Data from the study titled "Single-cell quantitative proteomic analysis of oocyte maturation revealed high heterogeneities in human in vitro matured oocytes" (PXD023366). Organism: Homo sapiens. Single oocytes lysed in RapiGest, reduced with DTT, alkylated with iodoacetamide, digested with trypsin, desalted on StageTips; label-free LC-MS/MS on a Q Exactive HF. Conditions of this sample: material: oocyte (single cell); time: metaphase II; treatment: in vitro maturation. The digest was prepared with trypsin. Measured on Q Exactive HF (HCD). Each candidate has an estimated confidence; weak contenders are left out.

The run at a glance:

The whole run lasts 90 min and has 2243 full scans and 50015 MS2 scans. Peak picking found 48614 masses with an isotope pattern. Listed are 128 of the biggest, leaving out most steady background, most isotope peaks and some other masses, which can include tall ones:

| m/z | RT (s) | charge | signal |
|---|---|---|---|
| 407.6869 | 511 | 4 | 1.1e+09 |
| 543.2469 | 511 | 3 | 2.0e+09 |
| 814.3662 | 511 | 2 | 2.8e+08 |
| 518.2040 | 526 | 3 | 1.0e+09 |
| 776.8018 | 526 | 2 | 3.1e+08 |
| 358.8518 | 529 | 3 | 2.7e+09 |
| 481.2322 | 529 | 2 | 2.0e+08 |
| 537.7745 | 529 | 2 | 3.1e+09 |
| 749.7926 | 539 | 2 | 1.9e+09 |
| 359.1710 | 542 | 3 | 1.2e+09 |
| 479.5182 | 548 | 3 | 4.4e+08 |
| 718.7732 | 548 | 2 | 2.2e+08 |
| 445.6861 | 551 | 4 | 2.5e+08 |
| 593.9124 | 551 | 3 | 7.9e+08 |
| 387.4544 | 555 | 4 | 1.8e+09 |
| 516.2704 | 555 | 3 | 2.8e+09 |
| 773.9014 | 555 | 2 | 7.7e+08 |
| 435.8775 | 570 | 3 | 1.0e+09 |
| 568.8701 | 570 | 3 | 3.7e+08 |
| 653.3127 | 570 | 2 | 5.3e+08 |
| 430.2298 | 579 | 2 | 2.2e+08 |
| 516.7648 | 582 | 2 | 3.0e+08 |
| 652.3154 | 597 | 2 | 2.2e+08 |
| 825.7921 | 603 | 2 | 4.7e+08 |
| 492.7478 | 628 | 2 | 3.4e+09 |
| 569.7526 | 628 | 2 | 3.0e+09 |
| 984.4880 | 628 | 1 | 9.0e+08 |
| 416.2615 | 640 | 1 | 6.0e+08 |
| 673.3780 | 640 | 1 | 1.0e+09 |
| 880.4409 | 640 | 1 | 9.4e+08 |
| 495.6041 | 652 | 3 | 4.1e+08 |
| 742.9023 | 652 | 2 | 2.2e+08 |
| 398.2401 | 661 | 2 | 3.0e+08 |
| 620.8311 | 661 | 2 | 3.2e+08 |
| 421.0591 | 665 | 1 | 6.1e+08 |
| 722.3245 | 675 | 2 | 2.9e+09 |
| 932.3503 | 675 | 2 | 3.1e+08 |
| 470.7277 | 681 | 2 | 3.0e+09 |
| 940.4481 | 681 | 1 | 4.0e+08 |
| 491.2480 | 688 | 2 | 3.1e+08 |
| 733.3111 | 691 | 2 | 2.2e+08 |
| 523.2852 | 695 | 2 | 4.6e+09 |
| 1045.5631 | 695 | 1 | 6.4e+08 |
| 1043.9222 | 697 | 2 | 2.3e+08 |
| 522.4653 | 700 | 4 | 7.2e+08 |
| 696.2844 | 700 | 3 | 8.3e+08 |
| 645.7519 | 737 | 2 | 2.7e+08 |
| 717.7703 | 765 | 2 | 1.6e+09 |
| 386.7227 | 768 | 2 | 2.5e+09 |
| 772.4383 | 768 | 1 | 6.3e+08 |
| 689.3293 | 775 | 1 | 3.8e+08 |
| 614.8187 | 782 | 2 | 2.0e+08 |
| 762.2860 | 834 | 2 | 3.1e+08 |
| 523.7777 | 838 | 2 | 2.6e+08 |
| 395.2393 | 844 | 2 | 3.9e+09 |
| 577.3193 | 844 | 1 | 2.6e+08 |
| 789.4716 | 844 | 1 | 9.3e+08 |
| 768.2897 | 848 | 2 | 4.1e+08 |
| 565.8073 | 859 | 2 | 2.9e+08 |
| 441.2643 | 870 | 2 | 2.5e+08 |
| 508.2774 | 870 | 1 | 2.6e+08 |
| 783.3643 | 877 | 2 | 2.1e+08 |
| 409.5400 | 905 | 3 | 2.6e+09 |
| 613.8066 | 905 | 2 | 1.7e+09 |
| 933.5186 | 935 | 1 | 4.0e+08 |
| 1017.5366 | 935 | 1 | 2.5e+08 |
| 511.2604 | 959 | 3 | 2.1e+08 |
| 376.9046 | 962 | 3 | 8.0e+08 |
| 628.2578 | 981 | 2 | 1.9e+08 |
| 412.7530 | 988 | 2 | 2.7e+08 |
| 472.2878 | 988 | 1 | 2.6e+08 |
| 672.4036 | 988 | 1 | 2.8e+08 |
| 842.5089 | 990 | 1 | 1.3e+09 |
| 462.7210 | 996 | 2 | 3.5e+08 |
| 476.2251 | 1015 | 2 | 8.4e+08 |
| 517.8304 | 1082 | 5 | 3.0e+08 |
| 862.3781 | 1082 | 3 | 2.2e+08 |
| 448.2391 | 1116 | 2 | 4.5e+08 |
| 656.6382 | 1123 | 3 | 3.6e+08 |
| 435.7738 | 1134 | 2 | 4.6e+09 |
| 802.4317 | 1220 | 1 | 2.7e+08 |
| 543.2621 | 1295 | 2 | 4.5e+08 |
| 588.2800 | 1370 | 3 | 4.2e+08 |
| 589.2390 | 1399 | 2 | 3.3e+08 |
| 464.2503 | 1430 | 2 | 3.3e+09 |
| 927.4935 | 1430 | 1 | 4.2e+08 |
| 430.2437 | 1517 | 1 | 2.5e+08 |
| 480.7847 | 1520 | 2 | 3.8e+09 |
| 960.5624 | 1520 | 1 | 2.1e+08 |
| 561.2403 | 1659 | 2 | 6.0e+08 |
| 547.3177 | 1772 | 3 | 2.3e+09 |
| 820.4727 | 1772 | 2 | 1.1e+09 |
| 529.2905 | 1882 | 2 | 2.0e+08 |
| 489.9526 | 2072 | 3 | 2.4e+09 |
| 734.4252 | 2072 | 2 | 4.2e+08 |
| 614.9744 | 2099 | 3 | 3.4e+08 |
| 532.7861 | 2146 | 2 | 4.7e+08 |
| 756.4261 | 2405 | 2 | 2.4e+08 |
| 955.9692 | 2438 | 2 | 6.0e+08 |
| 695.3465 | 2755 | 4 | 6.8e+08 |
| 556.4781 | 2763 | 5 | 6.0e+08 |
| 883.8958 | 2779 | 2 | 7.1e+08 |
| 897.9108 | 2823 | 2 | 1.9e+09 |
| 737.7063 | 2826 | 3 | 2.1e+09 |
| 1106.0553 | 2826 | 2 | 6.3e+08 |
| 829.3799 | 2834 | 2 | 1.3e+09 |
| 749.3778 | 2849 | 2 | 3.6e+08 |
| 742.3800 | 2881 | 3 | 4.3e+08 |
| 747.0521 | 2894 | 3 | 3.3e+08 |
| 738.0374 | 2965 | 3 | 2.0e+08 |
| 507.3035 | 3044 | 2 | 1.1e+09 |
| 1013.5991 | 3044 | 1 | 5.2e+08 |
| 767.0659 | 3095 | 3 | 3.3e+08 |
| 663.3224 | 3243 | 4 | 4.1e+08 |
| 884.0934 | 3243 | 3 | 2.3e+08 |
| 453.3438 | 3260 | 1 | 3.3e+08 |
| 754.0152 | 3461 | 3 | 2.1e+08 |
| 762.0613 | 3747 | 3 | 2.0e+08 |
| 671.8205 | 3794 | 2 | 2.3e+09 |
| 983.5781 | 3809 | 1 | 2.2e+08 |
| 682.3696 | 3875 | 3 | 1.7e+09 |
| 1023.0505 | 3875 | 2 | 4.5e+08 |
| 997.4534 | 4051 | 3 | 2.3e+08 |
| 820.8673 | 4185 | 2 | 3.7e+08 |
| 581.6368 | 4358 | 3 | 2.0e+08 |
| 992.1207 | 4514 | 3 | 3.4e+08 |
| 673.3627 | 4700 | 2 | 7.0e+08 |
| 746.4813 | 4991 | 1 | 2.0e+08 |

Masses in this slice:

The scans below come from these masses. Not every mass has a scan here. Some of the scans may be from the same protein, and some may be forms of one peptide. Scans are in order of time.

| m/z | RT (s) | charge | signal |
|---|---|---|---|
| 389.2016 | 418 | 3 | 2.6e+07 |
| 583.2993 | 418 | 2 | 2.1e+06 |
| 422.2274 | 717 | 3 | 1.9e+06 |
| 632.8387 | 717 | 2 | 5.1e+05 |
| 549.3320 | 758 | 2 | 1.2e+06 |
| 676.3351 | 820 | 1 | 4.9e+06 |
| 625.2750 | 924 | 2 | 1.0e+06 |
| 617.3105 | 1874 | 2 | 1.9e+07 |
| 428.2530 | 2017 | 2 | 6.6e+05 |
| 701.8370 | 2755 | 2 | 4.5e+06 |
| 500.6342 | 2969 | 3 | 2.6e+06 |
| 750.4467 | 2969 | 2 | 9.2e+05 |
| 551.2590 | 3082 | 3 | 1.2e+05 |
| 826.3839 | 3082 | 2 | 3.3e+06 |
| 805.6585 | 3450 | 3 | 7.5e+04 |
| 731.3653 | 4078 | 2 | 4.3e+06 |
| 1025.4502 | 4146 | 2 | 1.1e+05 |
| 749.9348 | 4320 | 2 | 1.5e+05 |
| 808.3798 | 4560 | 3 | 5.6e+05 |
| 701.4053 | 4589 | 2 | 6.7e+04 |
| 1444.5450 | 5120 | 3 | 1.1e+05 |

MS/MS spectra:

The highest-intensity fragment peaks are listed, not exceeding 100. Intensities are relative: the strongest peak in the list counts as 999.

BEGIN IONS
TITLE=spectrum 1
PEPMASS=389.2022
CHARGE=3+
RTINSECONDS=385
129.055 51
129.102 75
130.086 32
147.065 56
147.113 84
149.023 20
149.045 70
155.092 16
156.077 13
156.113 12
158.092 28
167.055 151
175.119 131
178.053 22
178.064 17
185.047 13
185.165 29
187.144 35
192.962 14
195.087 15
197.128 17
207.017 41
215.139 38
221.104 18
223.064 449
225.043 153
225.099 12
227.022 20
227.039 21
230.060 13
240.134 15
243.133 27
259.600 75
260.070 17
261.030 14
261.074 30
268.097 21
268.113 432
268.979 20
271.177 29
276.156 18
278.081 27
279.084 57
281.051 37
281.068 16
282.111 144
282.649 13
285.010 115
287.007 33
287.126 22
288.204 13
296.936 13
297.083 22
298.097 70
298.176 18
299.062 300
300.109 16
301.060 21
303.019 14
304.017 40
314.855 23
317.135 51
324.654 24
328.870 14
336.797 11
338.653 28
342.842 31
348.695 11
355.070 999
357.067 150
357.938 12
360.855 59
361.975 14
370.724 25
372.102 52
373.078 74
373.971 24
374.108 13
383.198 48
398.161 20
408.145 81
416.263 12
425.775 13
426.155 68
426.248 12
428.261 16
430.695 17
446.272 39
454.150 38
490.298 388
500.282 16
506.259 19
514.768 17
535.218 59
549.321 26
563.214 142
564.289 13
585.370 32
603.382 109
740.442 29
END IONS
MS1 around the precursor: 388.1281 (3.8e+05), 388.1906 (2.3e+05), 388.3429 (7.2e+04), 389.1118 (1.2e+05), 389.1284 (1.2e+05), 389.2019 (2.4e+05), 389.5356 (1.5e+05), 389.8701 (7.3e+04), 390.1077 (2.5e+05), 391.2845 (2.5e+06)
Peaks accounted for: y4 (490.298); b4^2 (282.111); b4 (563.214); y1 (175.119); y5 (603.382); b3-18 (408.145); b2 (298.097); b3 (426.155); a4 (535.218); p-18^3 (383.198); y5-18 (585.370); y6 (740.442); y2-17 (271.177); b5^2 (338.653); y1-17 (158.092); y6^2 (370.724); a3 (398.161); y8-17^2 (506.259); y8^2 (514.768); b7-18^2 (430.695); y2 (288.204)
Possible peptides:
  HC[Carbamidomethyl]QHLTTLR 99%
Protein: NACHT, LRR and PYD domains-containing protein 9 (NLRP9, Q7RTR0)

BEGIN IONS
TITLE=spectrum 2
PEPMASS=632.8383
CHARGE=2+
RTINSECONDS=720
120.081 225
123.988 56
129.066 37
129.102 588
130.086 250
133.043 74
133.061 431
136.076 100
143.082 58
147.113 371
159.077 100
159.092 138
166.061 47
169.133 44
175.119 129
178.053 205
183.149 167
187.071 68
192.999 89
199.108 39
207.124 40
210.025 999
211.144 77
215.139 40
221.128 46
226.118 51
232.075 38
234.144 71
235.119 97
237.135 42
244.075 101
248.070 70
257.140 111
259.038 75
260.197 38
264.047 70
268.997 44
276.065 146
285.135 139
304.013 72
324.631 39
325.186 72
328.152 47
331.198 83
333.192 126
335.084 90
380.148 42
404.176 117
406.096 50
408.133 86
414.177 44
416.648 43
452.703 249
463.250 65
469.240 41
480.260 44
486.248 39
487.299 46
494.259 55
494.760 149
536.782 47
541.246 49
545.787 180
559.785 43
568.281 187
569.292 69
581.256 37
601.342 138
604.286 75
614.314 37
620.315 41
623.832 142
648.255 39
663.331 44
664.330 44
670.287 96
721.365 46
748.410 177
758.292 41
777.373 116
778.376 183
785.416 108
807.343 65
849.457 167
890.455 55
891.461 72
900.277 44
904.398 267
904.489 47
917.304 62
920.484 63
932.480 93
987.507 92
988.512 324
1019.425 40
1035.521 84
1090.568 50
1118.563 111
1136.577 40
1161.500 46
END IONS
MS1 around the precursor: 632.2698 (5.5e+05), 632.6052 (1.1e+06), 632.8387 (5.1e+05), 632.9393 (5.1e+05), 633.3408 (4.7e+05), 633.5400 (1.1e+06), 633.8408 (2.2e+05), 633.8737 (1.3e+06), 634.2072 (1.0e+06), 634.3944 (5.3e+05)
Peaks accounted for: y1-18 (129.102); y1 (147.113); y1-17 (130.086); Imm-F (120.081); p-18^2 (623.832); Imm-W (159.092); y2 (333.192); b8 (1118.563); b6 (785.416); b7 (932.480); a8 (1090.568); a7 (904.489); y3 (480.260); b8^2 (559.785); a2 (215.139)
Possible peptides:
  ELRKEEFWK 85%
Protein: NACHT, LRR and PYD domains-containing protein 9 (NLRP9, Q7RTR0)

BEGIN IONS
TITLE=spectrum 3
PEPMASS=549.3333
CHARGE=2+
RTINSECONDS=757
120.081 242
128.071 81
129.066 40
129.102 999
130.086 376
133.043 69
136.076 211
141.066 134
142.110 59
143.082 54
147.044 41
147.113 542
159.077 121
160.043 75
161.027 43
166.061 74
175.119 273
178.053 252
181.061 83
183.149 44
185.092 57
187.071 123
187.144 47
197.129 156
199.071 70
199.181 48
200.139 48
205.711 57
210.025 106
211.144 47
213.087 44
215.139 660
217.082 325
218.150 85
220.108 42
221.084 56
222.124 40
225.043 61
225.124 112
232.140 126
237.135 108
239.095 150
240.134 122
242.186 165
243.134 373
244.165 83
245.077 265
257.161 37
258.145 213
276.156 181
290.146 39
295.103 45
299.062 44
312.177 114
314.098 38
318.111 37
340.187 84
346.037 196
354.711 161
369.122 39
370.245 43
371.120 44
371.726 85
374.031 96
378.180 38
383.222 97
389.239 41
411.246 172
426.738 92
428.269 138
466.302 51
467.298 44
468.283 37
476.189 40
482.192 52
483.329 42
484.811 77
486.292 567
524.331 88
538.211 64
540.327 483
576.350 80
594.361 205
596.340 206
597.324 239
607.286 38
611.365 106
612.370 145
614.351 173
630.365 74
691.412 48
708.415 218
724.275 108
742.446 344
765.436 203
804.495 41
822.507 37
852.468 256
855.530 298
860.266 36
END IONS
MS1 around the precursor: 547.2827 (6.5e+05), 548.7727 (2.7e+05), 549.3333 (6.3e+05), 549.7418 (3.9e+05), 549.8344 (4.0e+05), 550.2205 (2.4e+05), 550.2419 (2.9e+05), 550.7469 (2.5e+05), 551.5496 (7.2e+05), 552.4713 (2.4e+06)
Peaks accounted for: y1-18 (129.102); a2 (215.139); y4 (486.292); y1 (147.113); p-18^2 (540.327); y1-17 (130.086); b2 (243.134); y6 (742.446); y7 (855.530); y5-17 (597.324); y2-18 (258.145); y5-18 (596.340); b5-18 (594.361); y2 (276.156); y5 (614.351); internal-LK (242.186); b5 (612.370); y7^2 (428.269); b2-18 (225.124); y6^2 (371.726); internal-PLE (340.187); y8^2 (484.811); b4-18 (466.302); b6-18 (691.412); internal-PL (211.144); internal-PL-28 (183.149); internal-LKQP (467.298); internal-LKQ (370.245); internal-LLKQ (483.329); b7-18 (804.495); y3 (389.239); y4-18 (468.283); internal-KQ (257.161); b7 (822.507)
Possible peptides:
  ELLKQPLEK 99%
Protein: NACHT, LRR and PYD domains-containing protein 9 (NLRP9, Q7RTR0)

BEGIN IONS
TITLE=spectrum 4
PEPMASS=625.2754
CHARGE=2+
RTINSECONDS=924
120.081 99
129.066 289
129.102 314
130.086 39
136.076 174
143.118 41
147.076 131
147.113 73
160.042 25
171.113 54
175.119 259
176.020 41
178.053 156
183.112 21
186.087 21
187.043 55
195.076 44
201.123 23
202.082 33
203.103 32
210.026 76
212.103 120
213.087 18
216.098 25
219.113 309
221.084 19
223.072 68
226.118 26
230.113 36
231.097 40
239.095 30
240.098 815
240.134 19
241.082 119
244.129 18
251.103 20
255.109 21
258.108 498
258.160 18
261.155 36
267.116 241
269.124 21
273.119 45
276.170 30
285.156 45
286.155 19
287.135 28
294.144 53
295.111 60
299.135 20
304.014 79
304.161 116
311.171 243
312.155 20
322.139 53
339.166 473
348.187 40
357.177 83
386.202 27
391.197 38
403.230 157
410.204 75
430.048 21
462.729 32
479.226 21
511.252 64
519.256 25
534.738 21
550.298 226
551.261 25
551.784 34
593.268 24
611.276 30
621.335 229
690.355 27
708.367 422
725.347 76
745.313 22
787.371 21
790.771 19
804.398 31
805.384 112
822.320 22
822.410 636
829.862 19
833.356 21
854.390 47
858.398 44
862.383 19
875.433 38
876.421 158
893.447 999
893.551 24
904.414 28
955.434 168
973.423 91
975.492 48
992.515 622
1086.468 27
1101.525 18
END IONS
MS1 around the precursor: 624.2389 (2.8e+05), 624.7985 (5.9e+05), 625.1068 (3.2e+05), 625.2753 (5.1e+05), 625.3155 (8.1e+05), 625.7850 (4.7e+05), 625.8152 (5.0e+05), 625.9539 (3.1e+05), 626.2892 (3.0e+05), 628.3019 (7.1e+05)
Peaks accounted for: y1-18 (129.102); a2 (267.116); Imm-Y (136.076); y8 (955.434); y6 (725.347); y1 (147.113); y4 (511.252); b2 (295.111); y7 (854.390); y3 (348.187); y1-17 (130.086); y2 (261.155); y9 (1086.468); y9-18^2 (534.738); y2-17 (244.129)
Possible peptides:
  YMTEVDYSNK 90%
Protein: Caprin-2 (CAPRIN2, Q6IMN6)
Probably co-isolated: EQVANSAFVER [z=2] - y1 (175.119); b2 (258.108); y2 (304.161); b3 (357.177); y3 (403.230); y4 (550.298); y5 (621.335); y6 (708.367); y7 (822.410); y8 (893.447); y9 (992.515)

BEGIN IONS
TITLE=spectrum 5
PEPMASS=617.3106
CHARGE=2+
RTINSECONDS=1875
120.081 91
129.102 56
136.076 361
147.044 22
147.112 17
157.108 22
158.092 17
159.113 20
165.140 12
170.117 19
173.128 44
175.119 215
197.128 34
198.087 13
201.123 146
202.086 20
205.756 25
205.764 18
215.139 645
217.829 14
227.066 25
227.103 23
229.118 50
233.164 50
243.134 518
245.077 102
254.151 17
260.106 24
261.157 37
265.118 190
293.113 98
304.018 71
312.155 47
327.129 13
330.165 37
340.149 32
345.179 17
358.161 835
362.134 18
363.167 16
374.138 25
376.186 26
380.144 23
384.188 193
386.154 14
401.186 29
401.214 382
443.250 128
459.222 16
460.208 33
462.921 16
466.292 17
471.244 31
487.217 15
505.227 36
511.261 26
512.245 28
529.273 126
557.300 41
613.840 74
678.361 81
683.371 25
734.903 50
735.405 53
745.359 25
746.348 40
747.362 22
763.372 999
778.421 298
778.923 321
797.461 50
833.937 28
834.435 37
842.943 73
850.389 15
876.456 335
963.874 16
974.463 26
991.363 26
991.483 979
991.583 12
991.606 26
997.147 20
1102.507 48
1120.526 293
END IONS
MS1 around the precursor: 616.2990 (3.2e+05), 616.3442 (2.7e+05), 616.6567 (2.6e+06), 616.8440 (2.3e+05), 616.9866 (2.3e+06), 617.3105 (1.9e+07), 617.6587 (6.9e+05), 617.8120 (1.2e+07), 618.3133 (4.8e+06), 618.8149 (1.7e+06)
Peaks accounted for: y6 (763.372); y8 (991.483); b3 (358.161); a2 (215.139); b2 (243.134); y3 (401.214); y7 (876.456); y9 (1120.526); y1 (175.119); y3-17 (384.188); internal-DI-28 (201.123); a4 (443.250); y4 (529.273); internal-ED (245.077); Imm-F (120.081); internal-IF-28 (233.164); internal-DI (229.118); y9-18 (1102.507); y6-17 (746.348); a3 (330.165); internal-IF (261.157); internal-EDIF (505.227); b3-18 (340.149); b4 (471.244); y4-17 (512.245); y4-18 (511.261); internal-DIF (376.186); y8-17 (974.463); y6-18 (745.359); internal-ED-18 (227.066); internal-PE (227.103); y1-18 (157.108); y1-17 (158.092); internal-FSQ (363.167)
Possible peptides:
  IEDIFSQPER 99%
Protein: NACHT, LRR and PYD domains-containing protein 9 (NLRP9, Q7RTR0)

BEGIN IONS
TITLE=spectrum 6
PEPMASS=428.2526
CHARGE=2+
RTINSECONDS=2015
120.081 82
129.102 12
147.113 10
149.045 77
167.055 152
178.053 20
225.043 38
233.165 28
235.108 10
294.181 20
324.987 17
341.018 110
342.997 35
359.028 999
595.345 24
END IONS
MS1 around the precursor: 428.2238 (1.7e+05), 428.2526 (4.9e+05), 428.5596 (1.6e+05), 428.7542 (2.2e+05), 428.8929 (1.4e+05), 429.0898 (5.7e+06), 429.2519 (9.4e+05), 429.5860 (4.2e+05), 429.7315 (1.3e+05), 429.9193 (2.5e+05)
Peaks accounted for: Imm-F (120.081); a2 (233.165); y5 (595.345); y2 (294.181); y1-18 (129.102); y1 (147.113)
Possible peptides:
  FLTTVFK 75%
Protein: NACHT, LRR and PYD domains-containing protein 9 (NLRP9, Q7RTR0), if the peptide is right

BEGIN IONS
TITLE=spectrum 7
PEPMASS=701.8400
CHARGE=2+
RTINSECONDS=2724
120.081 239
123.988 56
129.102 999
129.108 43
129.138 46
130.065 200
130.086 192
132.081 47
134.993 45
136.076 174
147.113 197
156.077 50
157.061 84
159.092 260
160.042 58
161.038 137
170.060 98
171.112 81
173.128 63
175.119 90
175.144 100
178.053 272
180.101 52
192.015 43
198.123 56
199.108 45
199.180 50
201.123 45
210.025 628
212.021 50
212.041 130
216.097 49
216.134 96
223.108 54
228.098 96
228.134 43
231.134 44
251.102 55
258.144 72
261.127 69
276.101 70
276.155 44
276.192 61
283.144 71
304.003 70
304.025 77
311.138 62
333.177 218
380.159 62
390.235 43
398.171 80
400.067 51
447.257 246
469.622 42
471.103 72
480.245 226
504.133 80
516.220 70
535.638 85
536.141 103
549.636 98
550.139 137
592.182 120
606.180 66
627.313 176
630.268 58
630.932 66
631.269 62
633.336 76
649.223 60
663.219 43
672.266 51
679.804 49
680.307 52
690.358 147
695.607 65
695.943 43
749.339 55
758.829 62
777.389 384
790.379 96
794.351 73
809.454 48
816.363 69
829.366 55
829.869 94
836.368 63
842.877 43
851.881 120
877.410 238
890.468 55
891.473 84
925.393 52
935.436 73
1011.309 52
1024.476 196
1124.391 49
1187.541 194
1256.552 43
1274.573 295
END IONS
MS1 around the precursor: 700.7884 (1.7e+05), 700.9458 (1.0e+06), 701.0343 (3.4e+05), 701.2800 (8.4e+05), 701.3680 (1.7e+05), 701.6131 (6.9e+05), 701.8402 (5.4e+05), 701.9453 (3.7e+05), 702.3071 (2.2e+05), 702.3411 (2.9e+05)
Peaks accounted for: y1-18 (129.102); y10 (1274.573); Imm-F (120.081); y7 (877.410); y4 (480.245); y3 (333.177); y1 (147.113); y8 (1024.476); y9 (1187.541); y1-17 (130.086); y5 (627.313); Imm-Y (136.076); b2 (216.134); y6 (790.379); internal-SYF (398.171); y2-18 (258.144); internal-SYF-18 (380.159); b2-18 (198.123); b2-17 (199.108); y2 (276.155); b10 (1256.552)
Possible peptides:
  KSYFSYFFGEK 99%
Protein: NACHT, LRR and PYD domains-containing protein 9 (NLRP9, Q7RTR0)

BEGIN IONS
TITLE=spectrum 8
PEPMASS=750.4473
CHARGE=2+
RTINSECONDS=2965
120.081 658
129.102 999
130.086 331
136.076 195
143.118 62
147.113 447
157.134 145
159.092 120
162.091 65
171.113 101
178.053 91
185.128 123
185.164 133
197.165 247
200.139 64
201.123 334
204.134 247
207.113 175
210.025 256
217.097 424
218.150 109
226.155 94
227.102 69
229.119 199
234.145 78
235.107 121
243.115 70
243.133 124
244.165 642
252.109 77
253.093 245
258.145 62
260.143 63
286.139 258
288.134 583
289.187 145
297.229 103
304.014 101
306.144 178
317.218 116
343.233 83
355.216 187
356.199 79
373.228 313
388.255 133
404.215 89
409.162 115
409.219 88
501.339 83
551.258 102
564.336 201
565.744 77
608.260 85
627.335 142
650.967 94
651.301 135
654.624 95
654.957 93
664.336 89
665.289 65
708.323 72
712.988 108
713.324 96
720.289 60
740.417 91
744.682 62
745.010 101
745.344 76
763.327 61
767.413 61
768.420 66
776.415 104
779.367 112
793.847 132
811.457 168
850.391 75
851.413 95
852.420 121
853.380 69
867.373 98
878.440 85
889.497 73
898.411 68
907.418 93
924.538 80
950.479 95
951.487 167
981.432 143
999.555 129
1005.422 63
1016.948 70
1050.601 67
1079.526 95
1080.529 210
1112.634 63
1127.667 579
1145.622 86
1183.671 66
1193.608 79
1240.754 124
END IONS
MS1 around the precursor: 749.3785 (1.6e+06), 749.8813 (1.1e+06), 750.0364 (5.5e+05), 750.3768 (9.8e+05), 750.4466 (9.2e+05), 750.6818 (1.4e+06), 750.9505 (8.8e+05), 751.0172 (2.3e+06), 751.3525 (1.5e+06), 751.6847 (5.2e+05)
Peaks accounted for: y1-18 (129.102); y11 (1127.667); y1 (147.113); y1-17 (130.086); b3 (373.228); y2 (204.134); y11^2 (564.336); b3-18 (355.216); internal-PESSLL (627.335); y4 (388.255); b9 (999.555); y12 (1240.754); y3 (317.218); y5 (501.339); b3-17 (356.199); b2-17 (243.115); b11 (1183.671); b10 (1112.634); b2 (260.143)
Possible peptides:
  KMLPESSLLIALGK 99%
Protein: NACHT, LRR and PYD domains-containing protein 9 (NLRP9, Q7RTR0)

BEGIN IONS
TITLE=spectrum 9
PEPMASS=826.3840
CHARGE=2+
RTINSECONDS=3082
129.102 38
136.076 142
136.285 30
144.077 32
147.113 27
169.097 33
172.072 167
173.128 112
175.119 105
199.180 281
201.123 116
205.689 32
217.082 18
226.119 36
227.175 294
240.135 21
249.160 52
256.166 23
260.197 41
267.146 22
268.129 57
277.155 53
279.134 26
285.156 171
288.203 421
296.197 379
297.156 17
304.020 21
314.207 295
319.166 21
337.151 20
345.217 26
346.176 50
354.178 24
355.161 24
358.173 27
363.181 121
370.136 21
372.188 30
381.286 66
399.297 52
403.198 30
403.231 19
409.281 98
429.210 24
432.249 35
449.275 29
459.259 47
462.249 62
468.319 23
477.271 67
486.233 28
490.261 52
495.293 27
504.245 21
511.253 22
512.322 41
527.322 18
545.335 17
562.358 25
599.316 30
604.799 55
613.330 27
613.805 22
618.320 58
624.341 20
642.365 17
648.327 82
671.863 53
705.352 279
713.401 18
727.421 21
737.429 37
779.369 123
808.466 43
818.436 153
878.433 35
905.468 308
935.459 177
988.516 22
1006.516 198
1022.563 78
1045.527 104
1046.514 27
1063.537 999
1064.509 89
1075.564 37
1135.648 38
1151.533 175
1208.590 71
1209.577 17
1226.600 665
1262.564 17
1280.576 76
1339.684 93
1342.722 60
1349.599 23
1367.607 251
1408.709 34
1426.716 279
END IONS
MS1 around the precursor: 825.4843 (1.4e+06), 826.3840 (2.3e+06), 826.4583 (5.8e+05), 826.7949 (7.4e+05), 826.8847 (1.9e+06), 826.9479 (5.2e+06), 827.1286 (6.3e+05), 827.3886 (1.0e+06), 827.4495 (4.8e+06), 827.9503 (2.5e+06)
Peaks accounted for: y12 (1367.607); y8 (935.459); y10 (1151.533); b3 (285.156); b2 (172.072); y6 (779.369); y3 (363.181); y1 (175.119); y9 (1064.509); y5 (648.327); y11 (1280.576); y4 (462.249); b3-17 (268.129); y7 (878.433); a2 (144.077); b4 (372.188); b4-17 (355.161); b4-18 (354.178); y12-18 (1349.599); b3-18 (267.146); y11-18 (1262.564)
Possible peptides:
  NGLSESEGVMWVGMR 99%
Protein: NACHT, LRR and PYD domains-containing protein 9 (NLRP9, Q7RTR0)
Probably co-isolated: LLSLYGTSLSQSDIR [z=2] - b2 (227.175); y2 (288.203); b3 (314.207); y3 (403.231); y4 (490.261); y5 (618.320); y6 (705.352); y7 (818.436); y8 (905.468); y9 (1006.516); y10 (1063.537); y11 (1226.600); y12 (1339.684); y13 (1426.716)

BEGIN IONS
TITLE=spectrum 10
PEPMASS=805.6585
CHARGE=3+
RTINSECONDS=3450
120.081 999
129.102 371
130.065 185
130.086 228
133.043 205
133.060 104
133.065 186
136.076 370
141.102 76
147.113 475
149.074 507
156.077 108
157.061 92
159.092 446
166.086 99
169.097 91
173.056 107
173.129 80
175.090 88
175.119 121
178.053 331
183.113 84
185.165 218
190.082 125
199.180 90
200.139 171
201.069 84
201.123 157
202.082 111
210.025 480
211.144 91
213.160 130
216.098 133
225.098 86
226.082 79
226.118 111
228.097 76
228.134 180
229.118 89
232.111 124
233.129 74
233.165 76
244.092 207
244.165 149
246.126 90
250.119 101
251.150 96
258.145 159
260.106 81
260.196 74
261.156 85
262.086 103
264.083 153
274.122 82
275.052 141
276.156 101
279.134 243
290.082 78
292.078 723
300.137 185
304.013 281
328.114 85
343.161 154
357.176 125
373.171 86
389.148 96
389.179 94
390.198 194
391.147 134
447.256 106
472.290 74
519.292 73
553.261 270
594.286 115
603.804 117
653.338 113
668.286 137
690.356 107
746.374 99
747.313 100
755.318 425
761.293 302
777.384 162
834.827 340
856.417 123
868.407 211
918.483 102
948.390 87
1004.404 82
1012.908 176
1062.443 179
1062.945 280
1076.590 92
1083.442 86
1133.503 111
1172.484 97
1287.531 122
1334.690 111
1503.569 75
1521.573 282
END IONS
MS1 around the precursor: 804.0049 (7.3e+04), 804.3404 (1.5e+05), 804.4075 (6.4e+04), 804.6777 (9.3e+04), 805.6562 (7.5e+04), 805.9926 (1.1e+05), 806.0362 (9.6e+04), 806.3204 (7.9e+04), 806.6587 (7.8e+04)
Peaks accounted for: Imm-F (120.081); b2 (292.078); y1 (147.113); y6 (755.318); y1-18 (129.102); Imm-Y (136.076); y14^2 (834.827); y13^2 (761.293); y13 (1521.573); y18^2+i (1062.945); y4 (553.261); y1-17 (130.086); y7 (868.407); Imm-C(cam) (133.043); y3 (390.198); y18^2 (1062.443); y17^2 (1012.908); y2-18 (258.145); internal-VEN (343.161); a2 (264.083); y5 (668.286); b3 (391.147); internal-ENI (357.176); y2 (276.156); b6 (747.313); y10 (1172.484); internal-C[Carbamidomethyl]VE (389.148); y16^2 (948.390); y3-17 (373.171); y17-17^2 (1004.404); y13-18 (1503.569)
Possible peptides:
  MC[Carbamidomethyl]VENIFPDDSGC[Carbamidomethyl]ISDYNEK + a sodium ion in place of a proton (+21.982 Da) (site open) 90%
Protein: NACHT, LRR and PYD domains-containing protein 9 (NLRP9, Q7RTR0)

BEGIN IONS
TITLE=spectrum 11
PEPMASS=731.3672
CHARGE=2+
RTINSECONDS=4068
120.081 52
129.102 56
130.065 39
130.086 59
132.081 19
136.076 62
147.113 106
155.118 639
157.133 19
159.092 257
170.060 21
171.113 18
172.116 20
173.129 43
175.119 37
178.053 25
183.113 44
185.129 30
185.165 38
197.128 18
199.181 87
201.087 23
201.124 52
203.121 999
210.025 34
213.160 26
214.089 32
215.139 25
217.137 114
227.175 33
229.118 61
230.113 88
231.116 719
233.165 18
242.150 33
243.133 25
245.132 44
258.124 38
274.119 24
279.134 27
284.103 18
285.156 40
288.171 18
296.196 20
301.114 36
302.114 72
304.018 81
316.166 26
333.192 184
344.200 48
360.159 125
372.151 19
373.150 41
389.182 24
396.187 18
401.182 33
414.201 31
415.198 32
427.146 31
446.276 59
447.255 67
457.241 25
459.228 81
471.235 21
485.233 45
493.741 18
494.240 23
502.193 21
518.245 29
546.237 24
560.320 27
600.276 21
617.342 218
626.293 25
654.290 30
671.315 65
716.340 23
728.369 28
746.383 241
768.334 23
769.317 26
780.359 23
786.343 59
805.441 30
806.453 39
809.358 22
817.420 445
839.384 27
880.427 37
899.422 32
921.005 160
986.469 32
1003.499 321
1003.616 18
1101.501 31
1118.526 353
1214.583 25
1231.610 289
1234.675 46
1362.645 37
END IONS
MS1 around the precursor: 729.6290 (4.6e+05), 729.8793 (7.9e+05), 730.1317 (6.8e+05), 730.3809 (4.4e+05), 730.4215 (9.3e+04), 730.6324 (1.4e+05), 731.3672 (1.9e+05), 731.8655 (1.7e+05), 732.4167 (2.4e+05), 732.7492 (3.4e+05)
Peaks accounted for: a2 (203.121); b2 (231.116); y7 (817.420); y9 (1118.526); y8 (1003.499); y10 (1231.610); Imm-W (159.092); y6 (746.383); y5 (617.342); y2 (333.192); internal-MLD (360.159); internal-ML-28 (217.137); y1 (147.113); b4 (459.228); internal-DW (302.114); internal-LD (229.118); y3 (446.276); y1-17 (130.086); y1-18 (129.102); internal-LD-28 (201.124); b3 (344.200); internal-ML (245.132); internal-DWA (373.150); internal-GNL (285.156); internal-WA (258.124); y11 (1362.645); internal-EGN (301.114); y8-17 (986.469); internal-LDW (415.198); internal-EGNL (414.201); y9-17 (1101.501); y6-18 (728.369); y4 (560.320); y2-17 (316.166); y10-17 (1214.583); internal-MLDW (546.237); internal-DW-28 (274.119); internal-AE (201.087); y8-17^2+i (494.240); b6 (716.340); internal-DWAE (502.193); internal-GNLW (471.235); internal-AEGN (372.151); y8-17^2 (493.741)
Possible peptides:
  VMLDWAEGNLWK 99%
Protein: NACHT, LRR and PYD domains-containing protein 9 (NLRP9, Q7RTR0)

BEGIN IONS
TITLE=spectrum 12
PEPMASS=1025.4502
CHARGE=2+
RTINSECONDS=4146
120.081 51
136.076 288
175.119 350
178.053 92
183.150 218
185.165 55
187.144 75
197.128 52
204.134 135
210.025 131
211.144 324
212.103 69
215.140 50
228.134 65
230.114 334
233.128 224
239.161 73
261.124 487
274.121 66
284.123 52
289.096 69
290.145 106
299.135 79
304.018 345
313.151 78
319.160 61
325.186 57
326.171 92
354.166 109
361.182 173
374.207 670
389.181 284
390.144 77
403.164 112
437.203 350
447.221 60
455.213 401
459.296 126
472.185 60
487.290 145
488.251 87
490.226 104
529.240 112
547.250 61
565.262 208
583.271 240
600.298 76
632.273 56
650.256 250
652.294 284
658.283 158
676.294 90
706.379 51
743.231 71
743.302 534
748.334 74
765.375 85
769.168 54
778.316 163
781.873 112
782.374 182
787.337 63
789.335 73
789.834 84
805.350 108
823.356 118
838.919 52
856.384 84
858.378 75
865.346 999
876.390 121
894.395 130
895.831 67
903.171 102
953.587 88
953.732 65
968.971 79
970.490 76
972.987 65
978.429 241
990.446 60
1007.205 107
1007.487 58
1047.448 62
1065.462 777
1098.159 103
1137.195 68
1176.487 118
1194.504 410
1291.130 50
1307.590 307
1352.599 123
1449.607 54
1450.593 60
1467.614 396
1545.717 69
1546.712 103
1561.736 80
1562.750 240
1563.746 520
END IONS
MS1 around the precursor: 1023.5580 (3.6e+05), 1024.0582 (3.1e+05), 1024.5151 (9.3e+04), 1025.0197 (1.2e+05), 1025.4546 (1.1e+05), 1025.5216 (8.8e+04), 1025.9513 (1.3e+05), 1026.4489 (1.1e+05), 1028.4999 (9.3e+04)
Peaks accounted for: y7 (865.346); y9 (1065.462); b6 (743.302); y10 (1194.504); b4 (455.213); y12 (1467.614); y1 (175.119); b4-18 (437.203); internal-TQ (230.114); y11 (1307.590); y5 (650.256); y8 (978.429); b5 (583.271); b5-18 (565.262); y3 (361.182); y6 (778.316); y10-18 (1176.487); internal-C[Carbamidomethyl]LE (403.164); b3 (354.166); y2 (290.145); y4 (490.226); a3 (326.171); y13-17^2 (789.834); b7 (856.384); internal-TQC[Carbamidomethyl] (390.144); internal-IT-28 (187.144); y13-18^2 (789.335); internal-QC[Carbamidomethyl] (289.096); internal-TQ-18 (212.103); internal-C[Carbamidomethyl]L (274.121); y9-18 (1047.448); y12-17 (1450.593); y12-18 (1449.607); internal-IT-18 (197.128); internal-IT (215.140)
Possible peptides:
  [Gln->pyro-Glu]-QEITQC[Carbamidomethyl]LESLSQC[Carbamidomethyl]EADR 99%
Protein: NACHT, LRR and PYD domains-containing protein 9 (NLRP9, Q7RTR0)
Probably co-isolated: IPYLPITNFNQNWQDGK [z=2] - y2 (204.134); b2 (211.144); y3 (319.160); b3 (374.207); y4 (447.221); b4 (487.290); y13 (1561.736)

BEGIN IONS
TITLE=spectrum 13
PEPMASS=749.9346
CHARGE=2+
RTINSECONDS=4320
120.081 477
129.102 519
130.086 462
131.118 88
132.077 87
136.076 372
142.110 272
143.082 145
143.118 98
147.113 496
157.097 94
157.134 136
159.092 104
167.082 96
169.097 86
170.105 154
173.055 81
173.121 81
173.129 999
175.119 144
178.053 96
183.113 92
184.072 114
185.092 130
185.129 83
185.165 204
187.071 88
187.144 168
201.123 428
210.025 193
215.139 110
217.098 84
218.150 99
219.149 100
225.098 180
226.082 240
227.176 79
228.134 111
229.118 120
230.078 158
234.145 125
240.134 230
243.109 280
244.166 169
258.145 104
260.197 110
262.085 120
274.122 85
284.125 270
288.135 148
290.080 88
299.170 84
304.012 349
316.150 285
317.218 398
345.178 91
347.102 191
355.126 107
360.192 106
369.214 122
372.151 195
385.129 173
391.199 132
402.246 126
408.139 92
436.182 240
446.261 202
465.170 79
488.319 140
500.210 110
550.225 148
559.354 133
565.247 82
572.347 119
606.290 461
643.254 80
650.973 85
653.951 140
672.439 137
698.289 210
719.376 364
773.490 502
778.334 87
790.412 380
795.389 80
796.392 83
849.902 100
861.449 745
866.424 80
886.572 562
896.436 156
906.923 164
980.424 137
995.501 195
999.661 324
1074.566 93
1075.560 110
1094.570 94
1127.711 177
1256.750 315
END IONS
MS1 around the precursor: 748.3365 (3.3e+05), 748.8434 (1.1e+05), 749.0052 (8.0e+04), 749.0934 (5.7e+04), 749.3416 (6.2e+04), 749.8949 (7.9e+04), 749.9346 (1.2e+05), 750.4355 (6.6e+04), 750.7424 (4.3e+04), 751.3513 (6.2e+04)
Peaks accounted for: y8 (886.572); y7 (773.490); y9 (999.661); y11 (1256.750); b2 (243.109); b2-17 (226.082); b3 (372.151); b2-18 (225.098); y10 (1127.711); y1 (175.119); y4 (488.319); y6 (672.439); y5 (559.354); b4 (500.210); b3-17 (355.126)
Possible peptides:
  NQEQLLTLASILR 99%
Protein: Heme-binding protein 2 (HEBP2, Q9Y5Z4)

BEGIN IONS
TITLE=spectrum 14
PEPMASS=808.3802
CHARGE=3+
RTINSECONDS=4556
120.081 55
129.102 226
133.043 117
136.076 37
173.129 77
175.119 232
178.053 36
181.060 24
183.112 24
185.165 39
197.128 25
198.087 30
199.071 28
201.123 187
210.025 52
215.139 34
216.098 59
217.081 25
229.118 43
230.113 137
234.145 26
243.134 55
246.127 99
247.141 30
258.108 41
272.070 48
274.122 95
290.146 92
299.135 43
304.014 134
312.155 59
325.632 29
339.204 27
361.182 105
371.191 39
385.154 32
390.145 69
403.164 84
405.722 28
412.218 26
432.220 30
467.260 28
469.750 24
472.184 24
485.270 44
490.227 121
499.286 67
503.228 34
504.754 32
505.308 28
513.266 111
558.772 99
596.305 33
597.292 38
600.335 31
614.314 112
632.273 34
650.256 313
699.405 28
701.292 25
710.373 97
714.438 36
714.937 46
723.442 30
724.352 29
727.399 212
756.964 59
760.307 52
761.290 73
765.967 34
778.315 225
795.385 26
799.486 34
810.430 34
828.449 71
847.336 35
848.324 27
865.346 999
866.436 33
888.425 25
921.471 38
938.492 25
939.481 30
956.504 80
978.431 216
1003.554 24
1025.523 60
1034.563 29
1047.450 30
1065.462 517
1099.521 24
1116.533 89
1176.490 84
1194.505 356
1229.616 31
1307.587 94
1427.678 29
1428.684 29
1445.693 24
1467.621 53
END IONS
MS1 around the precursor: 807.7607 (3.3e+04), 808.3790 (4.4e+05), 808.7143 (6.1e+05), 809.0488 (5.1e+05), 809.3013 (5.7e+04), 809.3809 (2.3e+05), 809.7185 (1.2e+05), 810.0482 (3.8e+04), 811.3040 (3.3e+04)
Against scan 12, the neutral mass is about 373.23 Da heavier. Shared peaks include scan 12's y5, y6, y7, y8, y9, y10, y11 and y12. Moved by the same mass: that scan's b3 to 727.399 (b6 here), b4 to 828.449 (b7 here), b5 to 956.504 (b8 here), b6 to 1116.533 (b9 here), b7 to 1229.616 (b10 here).
Peaks accounted for: y7 (865.346); y9 (1065.462); y10 (1194.505); y5 (650.256); y1 (175.119); y6 (778.315); y8 (978.431); b6 (727.399); a2 (201.123); internal-TQ (230.113); y4 (490.227); Imm-C(cam) (133.043); b5 (614.314); y3 (361.182); b9^2 (558.772); internal-C[Carbamidomethyl]L-28 (246.127); b6-17 (710.373); internal-C[Carbamidomethyl]L (274.122); y11 (1307.587); y2 (290.146); b9 (1116.533); internal-C[Carbamidomethyl]LE (403.164); y10-18 (1176.490); b8 (956.504); y6-17 (761.290); b7 (828.449); internal-TQC[Carbamidomethyl] (390.145); internal-LKQE (499.286); internal-SQ (216.098); internal-EI (243.134); y12 (1467.621); y6-18 (760.307); b4 (485.270); b2 (229.118); internal-QE (258.108); internal-QEI (371.191); b5-17 (597.292); y7-18 (847.336); b7-18 (810.430); internal-IT (215.139); internal-ITQC[Carbamidomethyl] (503.228); b5-18 (596.305); internal-C[Carbamidomethyl]LE-18 (385.154); b10 (1229.616); internal-SQ-18 (198.087); y9-18 (1047.450); b8-17 (939.481); b12-18+i (1428.684); b12-18 (1427.678); y5^2 (325.632); b7-18^2 (405.722); a6 (699.405); internal-ES-18 (199.071); b4-18 (467.260); y7-17 (848.324); b3-18 (339.204); internal-ES (217.081); internal-IT-18 (197.128); b8-18 (938.492); b8-18^2 (469.750); b12 (1445.693)
Possible peptides:
  DLKQEITQC[Carbamidomethyl]LESLSQC[Carbamidomethyl]EADR 99%
Protein: NACHT, LRR and PYD domains-containing protein 9 (NLRP9, Q7RTR0)

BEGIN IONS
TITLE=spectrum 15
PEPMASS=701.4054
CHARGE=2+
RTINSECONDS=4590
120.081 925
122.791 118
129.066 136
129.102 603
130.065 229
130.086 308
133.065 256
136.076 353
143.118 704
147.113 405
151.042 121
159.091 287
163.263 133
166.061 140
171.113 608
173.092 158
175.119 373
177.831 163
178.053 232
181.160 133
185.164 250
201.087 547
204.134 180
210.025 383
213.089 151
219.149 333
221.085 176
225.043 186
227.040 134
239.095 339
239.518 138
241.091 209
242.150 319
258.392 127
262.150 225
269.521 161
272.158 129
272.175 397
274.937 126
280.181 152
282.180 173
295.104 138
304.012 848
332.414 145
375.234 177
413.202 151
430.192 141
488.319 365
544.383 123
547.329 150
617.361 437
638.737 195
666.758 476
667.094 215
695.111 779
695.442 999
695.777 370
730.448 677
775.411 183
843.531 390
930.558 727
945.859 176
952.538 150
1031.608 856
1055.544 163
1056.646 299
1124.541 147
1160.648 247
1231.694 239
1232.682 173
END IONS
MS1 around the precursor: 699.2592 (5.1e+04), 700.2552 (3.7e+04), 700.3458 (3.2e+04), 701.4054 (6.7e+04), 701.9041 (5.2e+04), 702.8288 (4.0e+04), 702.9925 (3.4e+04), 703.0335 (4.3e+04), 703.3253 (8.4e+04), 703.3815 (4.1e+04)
Peaks accounted for: y9 (1031.608); y8 (930.558); a2 (143.118); y6 (730.448); b2 (171.113); y5 (617.361); y7 (843.531); y1 (175.119); y4 (488.319); b3 (242.150); y10 (1160.648); y11 (1231.694); y2 (262.150); y3 (375.234)
Possible peptides:
  GIAETSLLELLSR 99%
Protein: NACHT, LRR and PYD domains-containing protein 9 (NLRP9, Q7RTR0)

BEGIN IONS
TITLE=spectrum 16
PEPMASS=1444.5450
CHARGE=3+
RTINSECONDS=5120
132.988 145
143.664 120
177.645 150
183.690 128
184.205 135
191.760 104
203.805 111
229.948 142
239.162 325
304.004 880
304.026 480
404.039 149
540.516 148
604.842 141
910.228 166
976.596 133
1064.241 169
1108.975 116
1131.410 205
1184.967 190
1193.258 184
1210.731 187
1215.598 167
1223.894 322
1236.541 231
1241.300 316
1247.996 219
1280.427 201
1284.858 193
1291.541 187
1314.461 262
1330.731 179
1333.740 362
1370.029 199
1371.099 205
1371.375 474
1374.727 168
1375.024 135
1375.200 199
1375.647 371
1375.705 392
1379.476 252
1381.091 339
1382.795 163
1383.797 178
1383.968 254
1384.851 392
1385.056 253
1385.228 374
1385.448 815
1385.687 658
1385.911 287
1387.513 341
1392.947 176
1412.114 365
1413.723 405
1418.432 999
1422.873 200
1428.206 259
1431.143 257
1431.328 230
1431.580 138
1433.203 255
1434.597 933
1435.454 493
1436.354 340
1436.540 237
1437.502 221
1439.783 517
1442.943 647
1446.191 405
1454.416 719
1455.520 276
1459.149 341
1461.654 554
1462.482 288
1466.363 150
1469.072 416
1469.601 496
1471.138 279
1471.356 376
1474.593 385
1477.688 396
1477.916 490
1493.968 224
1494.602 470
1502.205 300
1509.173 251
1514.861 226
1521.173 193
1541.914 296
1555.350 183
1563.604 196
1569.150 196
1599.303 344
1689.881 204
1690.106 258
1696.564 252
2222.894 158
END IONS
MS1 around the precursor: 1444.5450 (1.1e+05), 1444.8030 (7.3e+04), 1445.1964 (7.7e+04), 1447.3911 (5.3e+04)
Peaks accounted for: no ion series assigned
Possible peptides: unknown

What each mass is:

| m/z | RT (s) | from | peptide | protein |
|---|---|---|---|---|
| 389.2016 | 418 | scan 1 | HC[Carbamidomethyl]QHLTTLR | NLRP9 |
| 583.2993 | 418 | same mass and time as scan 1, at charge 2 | HC[Carbamidomethyl]QHLTTLR | NLRP9 |
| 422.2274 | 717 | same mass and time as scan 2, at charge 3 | ELRKEEFWK | NLRP9 |
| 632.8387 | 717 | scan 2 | ELRKEEFWK | NLRP9 |
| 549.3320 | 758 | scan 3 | ELLKQPLEK | NLRP9 |
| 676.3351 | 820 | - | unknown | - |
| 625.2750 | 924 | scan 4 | YMTEVDYSNK | CAPRIN2 |
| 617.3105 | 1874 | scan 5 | IEDIFSQPER | NLRP9 |
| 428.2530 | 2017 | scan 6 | FLTTVFK (uncertain) | NLRP9, if the peptide is right |
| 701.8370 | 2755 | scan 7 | KSYFSYFFGEK | NLRP9 |
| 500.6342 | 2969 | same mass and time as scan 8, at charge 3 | KMLPESSLLIALGK | NLRP9 |
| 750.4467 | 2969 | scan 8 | KMLPESSLLIALGK | NLRP9 |
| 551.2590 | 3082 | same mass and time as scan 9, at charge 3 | NGLSESEGVMWVGMR | NLRP9 |
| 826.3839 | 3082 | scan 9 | NGLSESEGVMWVGMR | NLRP9 |
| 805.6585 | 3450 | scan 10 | MC[Carbamidomethyl]VENIFPDDSGC[Carbamidomethyl]ISDYNEK plus a sodium ion in place of a proton (+21.982 Da), site not determined | NLRP9 |
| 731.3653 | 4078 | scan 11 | VMLDWAEGNLWK | NLRP9 |
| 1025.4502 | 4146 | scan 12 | [Gln->pyro-Glu]-QEITQC[Carbamidomethyl]LESLSQC[Carbamidomethyl]EADR | NLRP9 |
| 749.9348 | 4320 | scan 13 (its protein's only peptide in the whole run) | NQEQLLTLASILR | HEBP2 (rests on one peptide) |
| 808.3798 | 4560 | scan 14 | DLKQEITQC[Carbamidomethyl]LESLSQC[Carbamidomethyl]EADR | NLRP9 |
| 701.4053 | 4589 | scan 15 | GIAETSLLELLSR | NLRP9 |
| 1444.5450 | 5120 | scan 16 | unknown | - |

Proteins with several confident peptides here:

- Scans 1, 2, 3, 5, 7, 8, 9, 10, 11, 12, 14 and 15: 12 peptides of NACHT, LRR and PYD domains-containing protein 9 (NLRP9, Q7RTR0). These scans cover residues 17-25, 28-36, 165-176, 192-204, 213-222, 264-277, 304-314, 418-432, 518-537 and 587-615 of its 991 residues. Scan 6 may belong here too.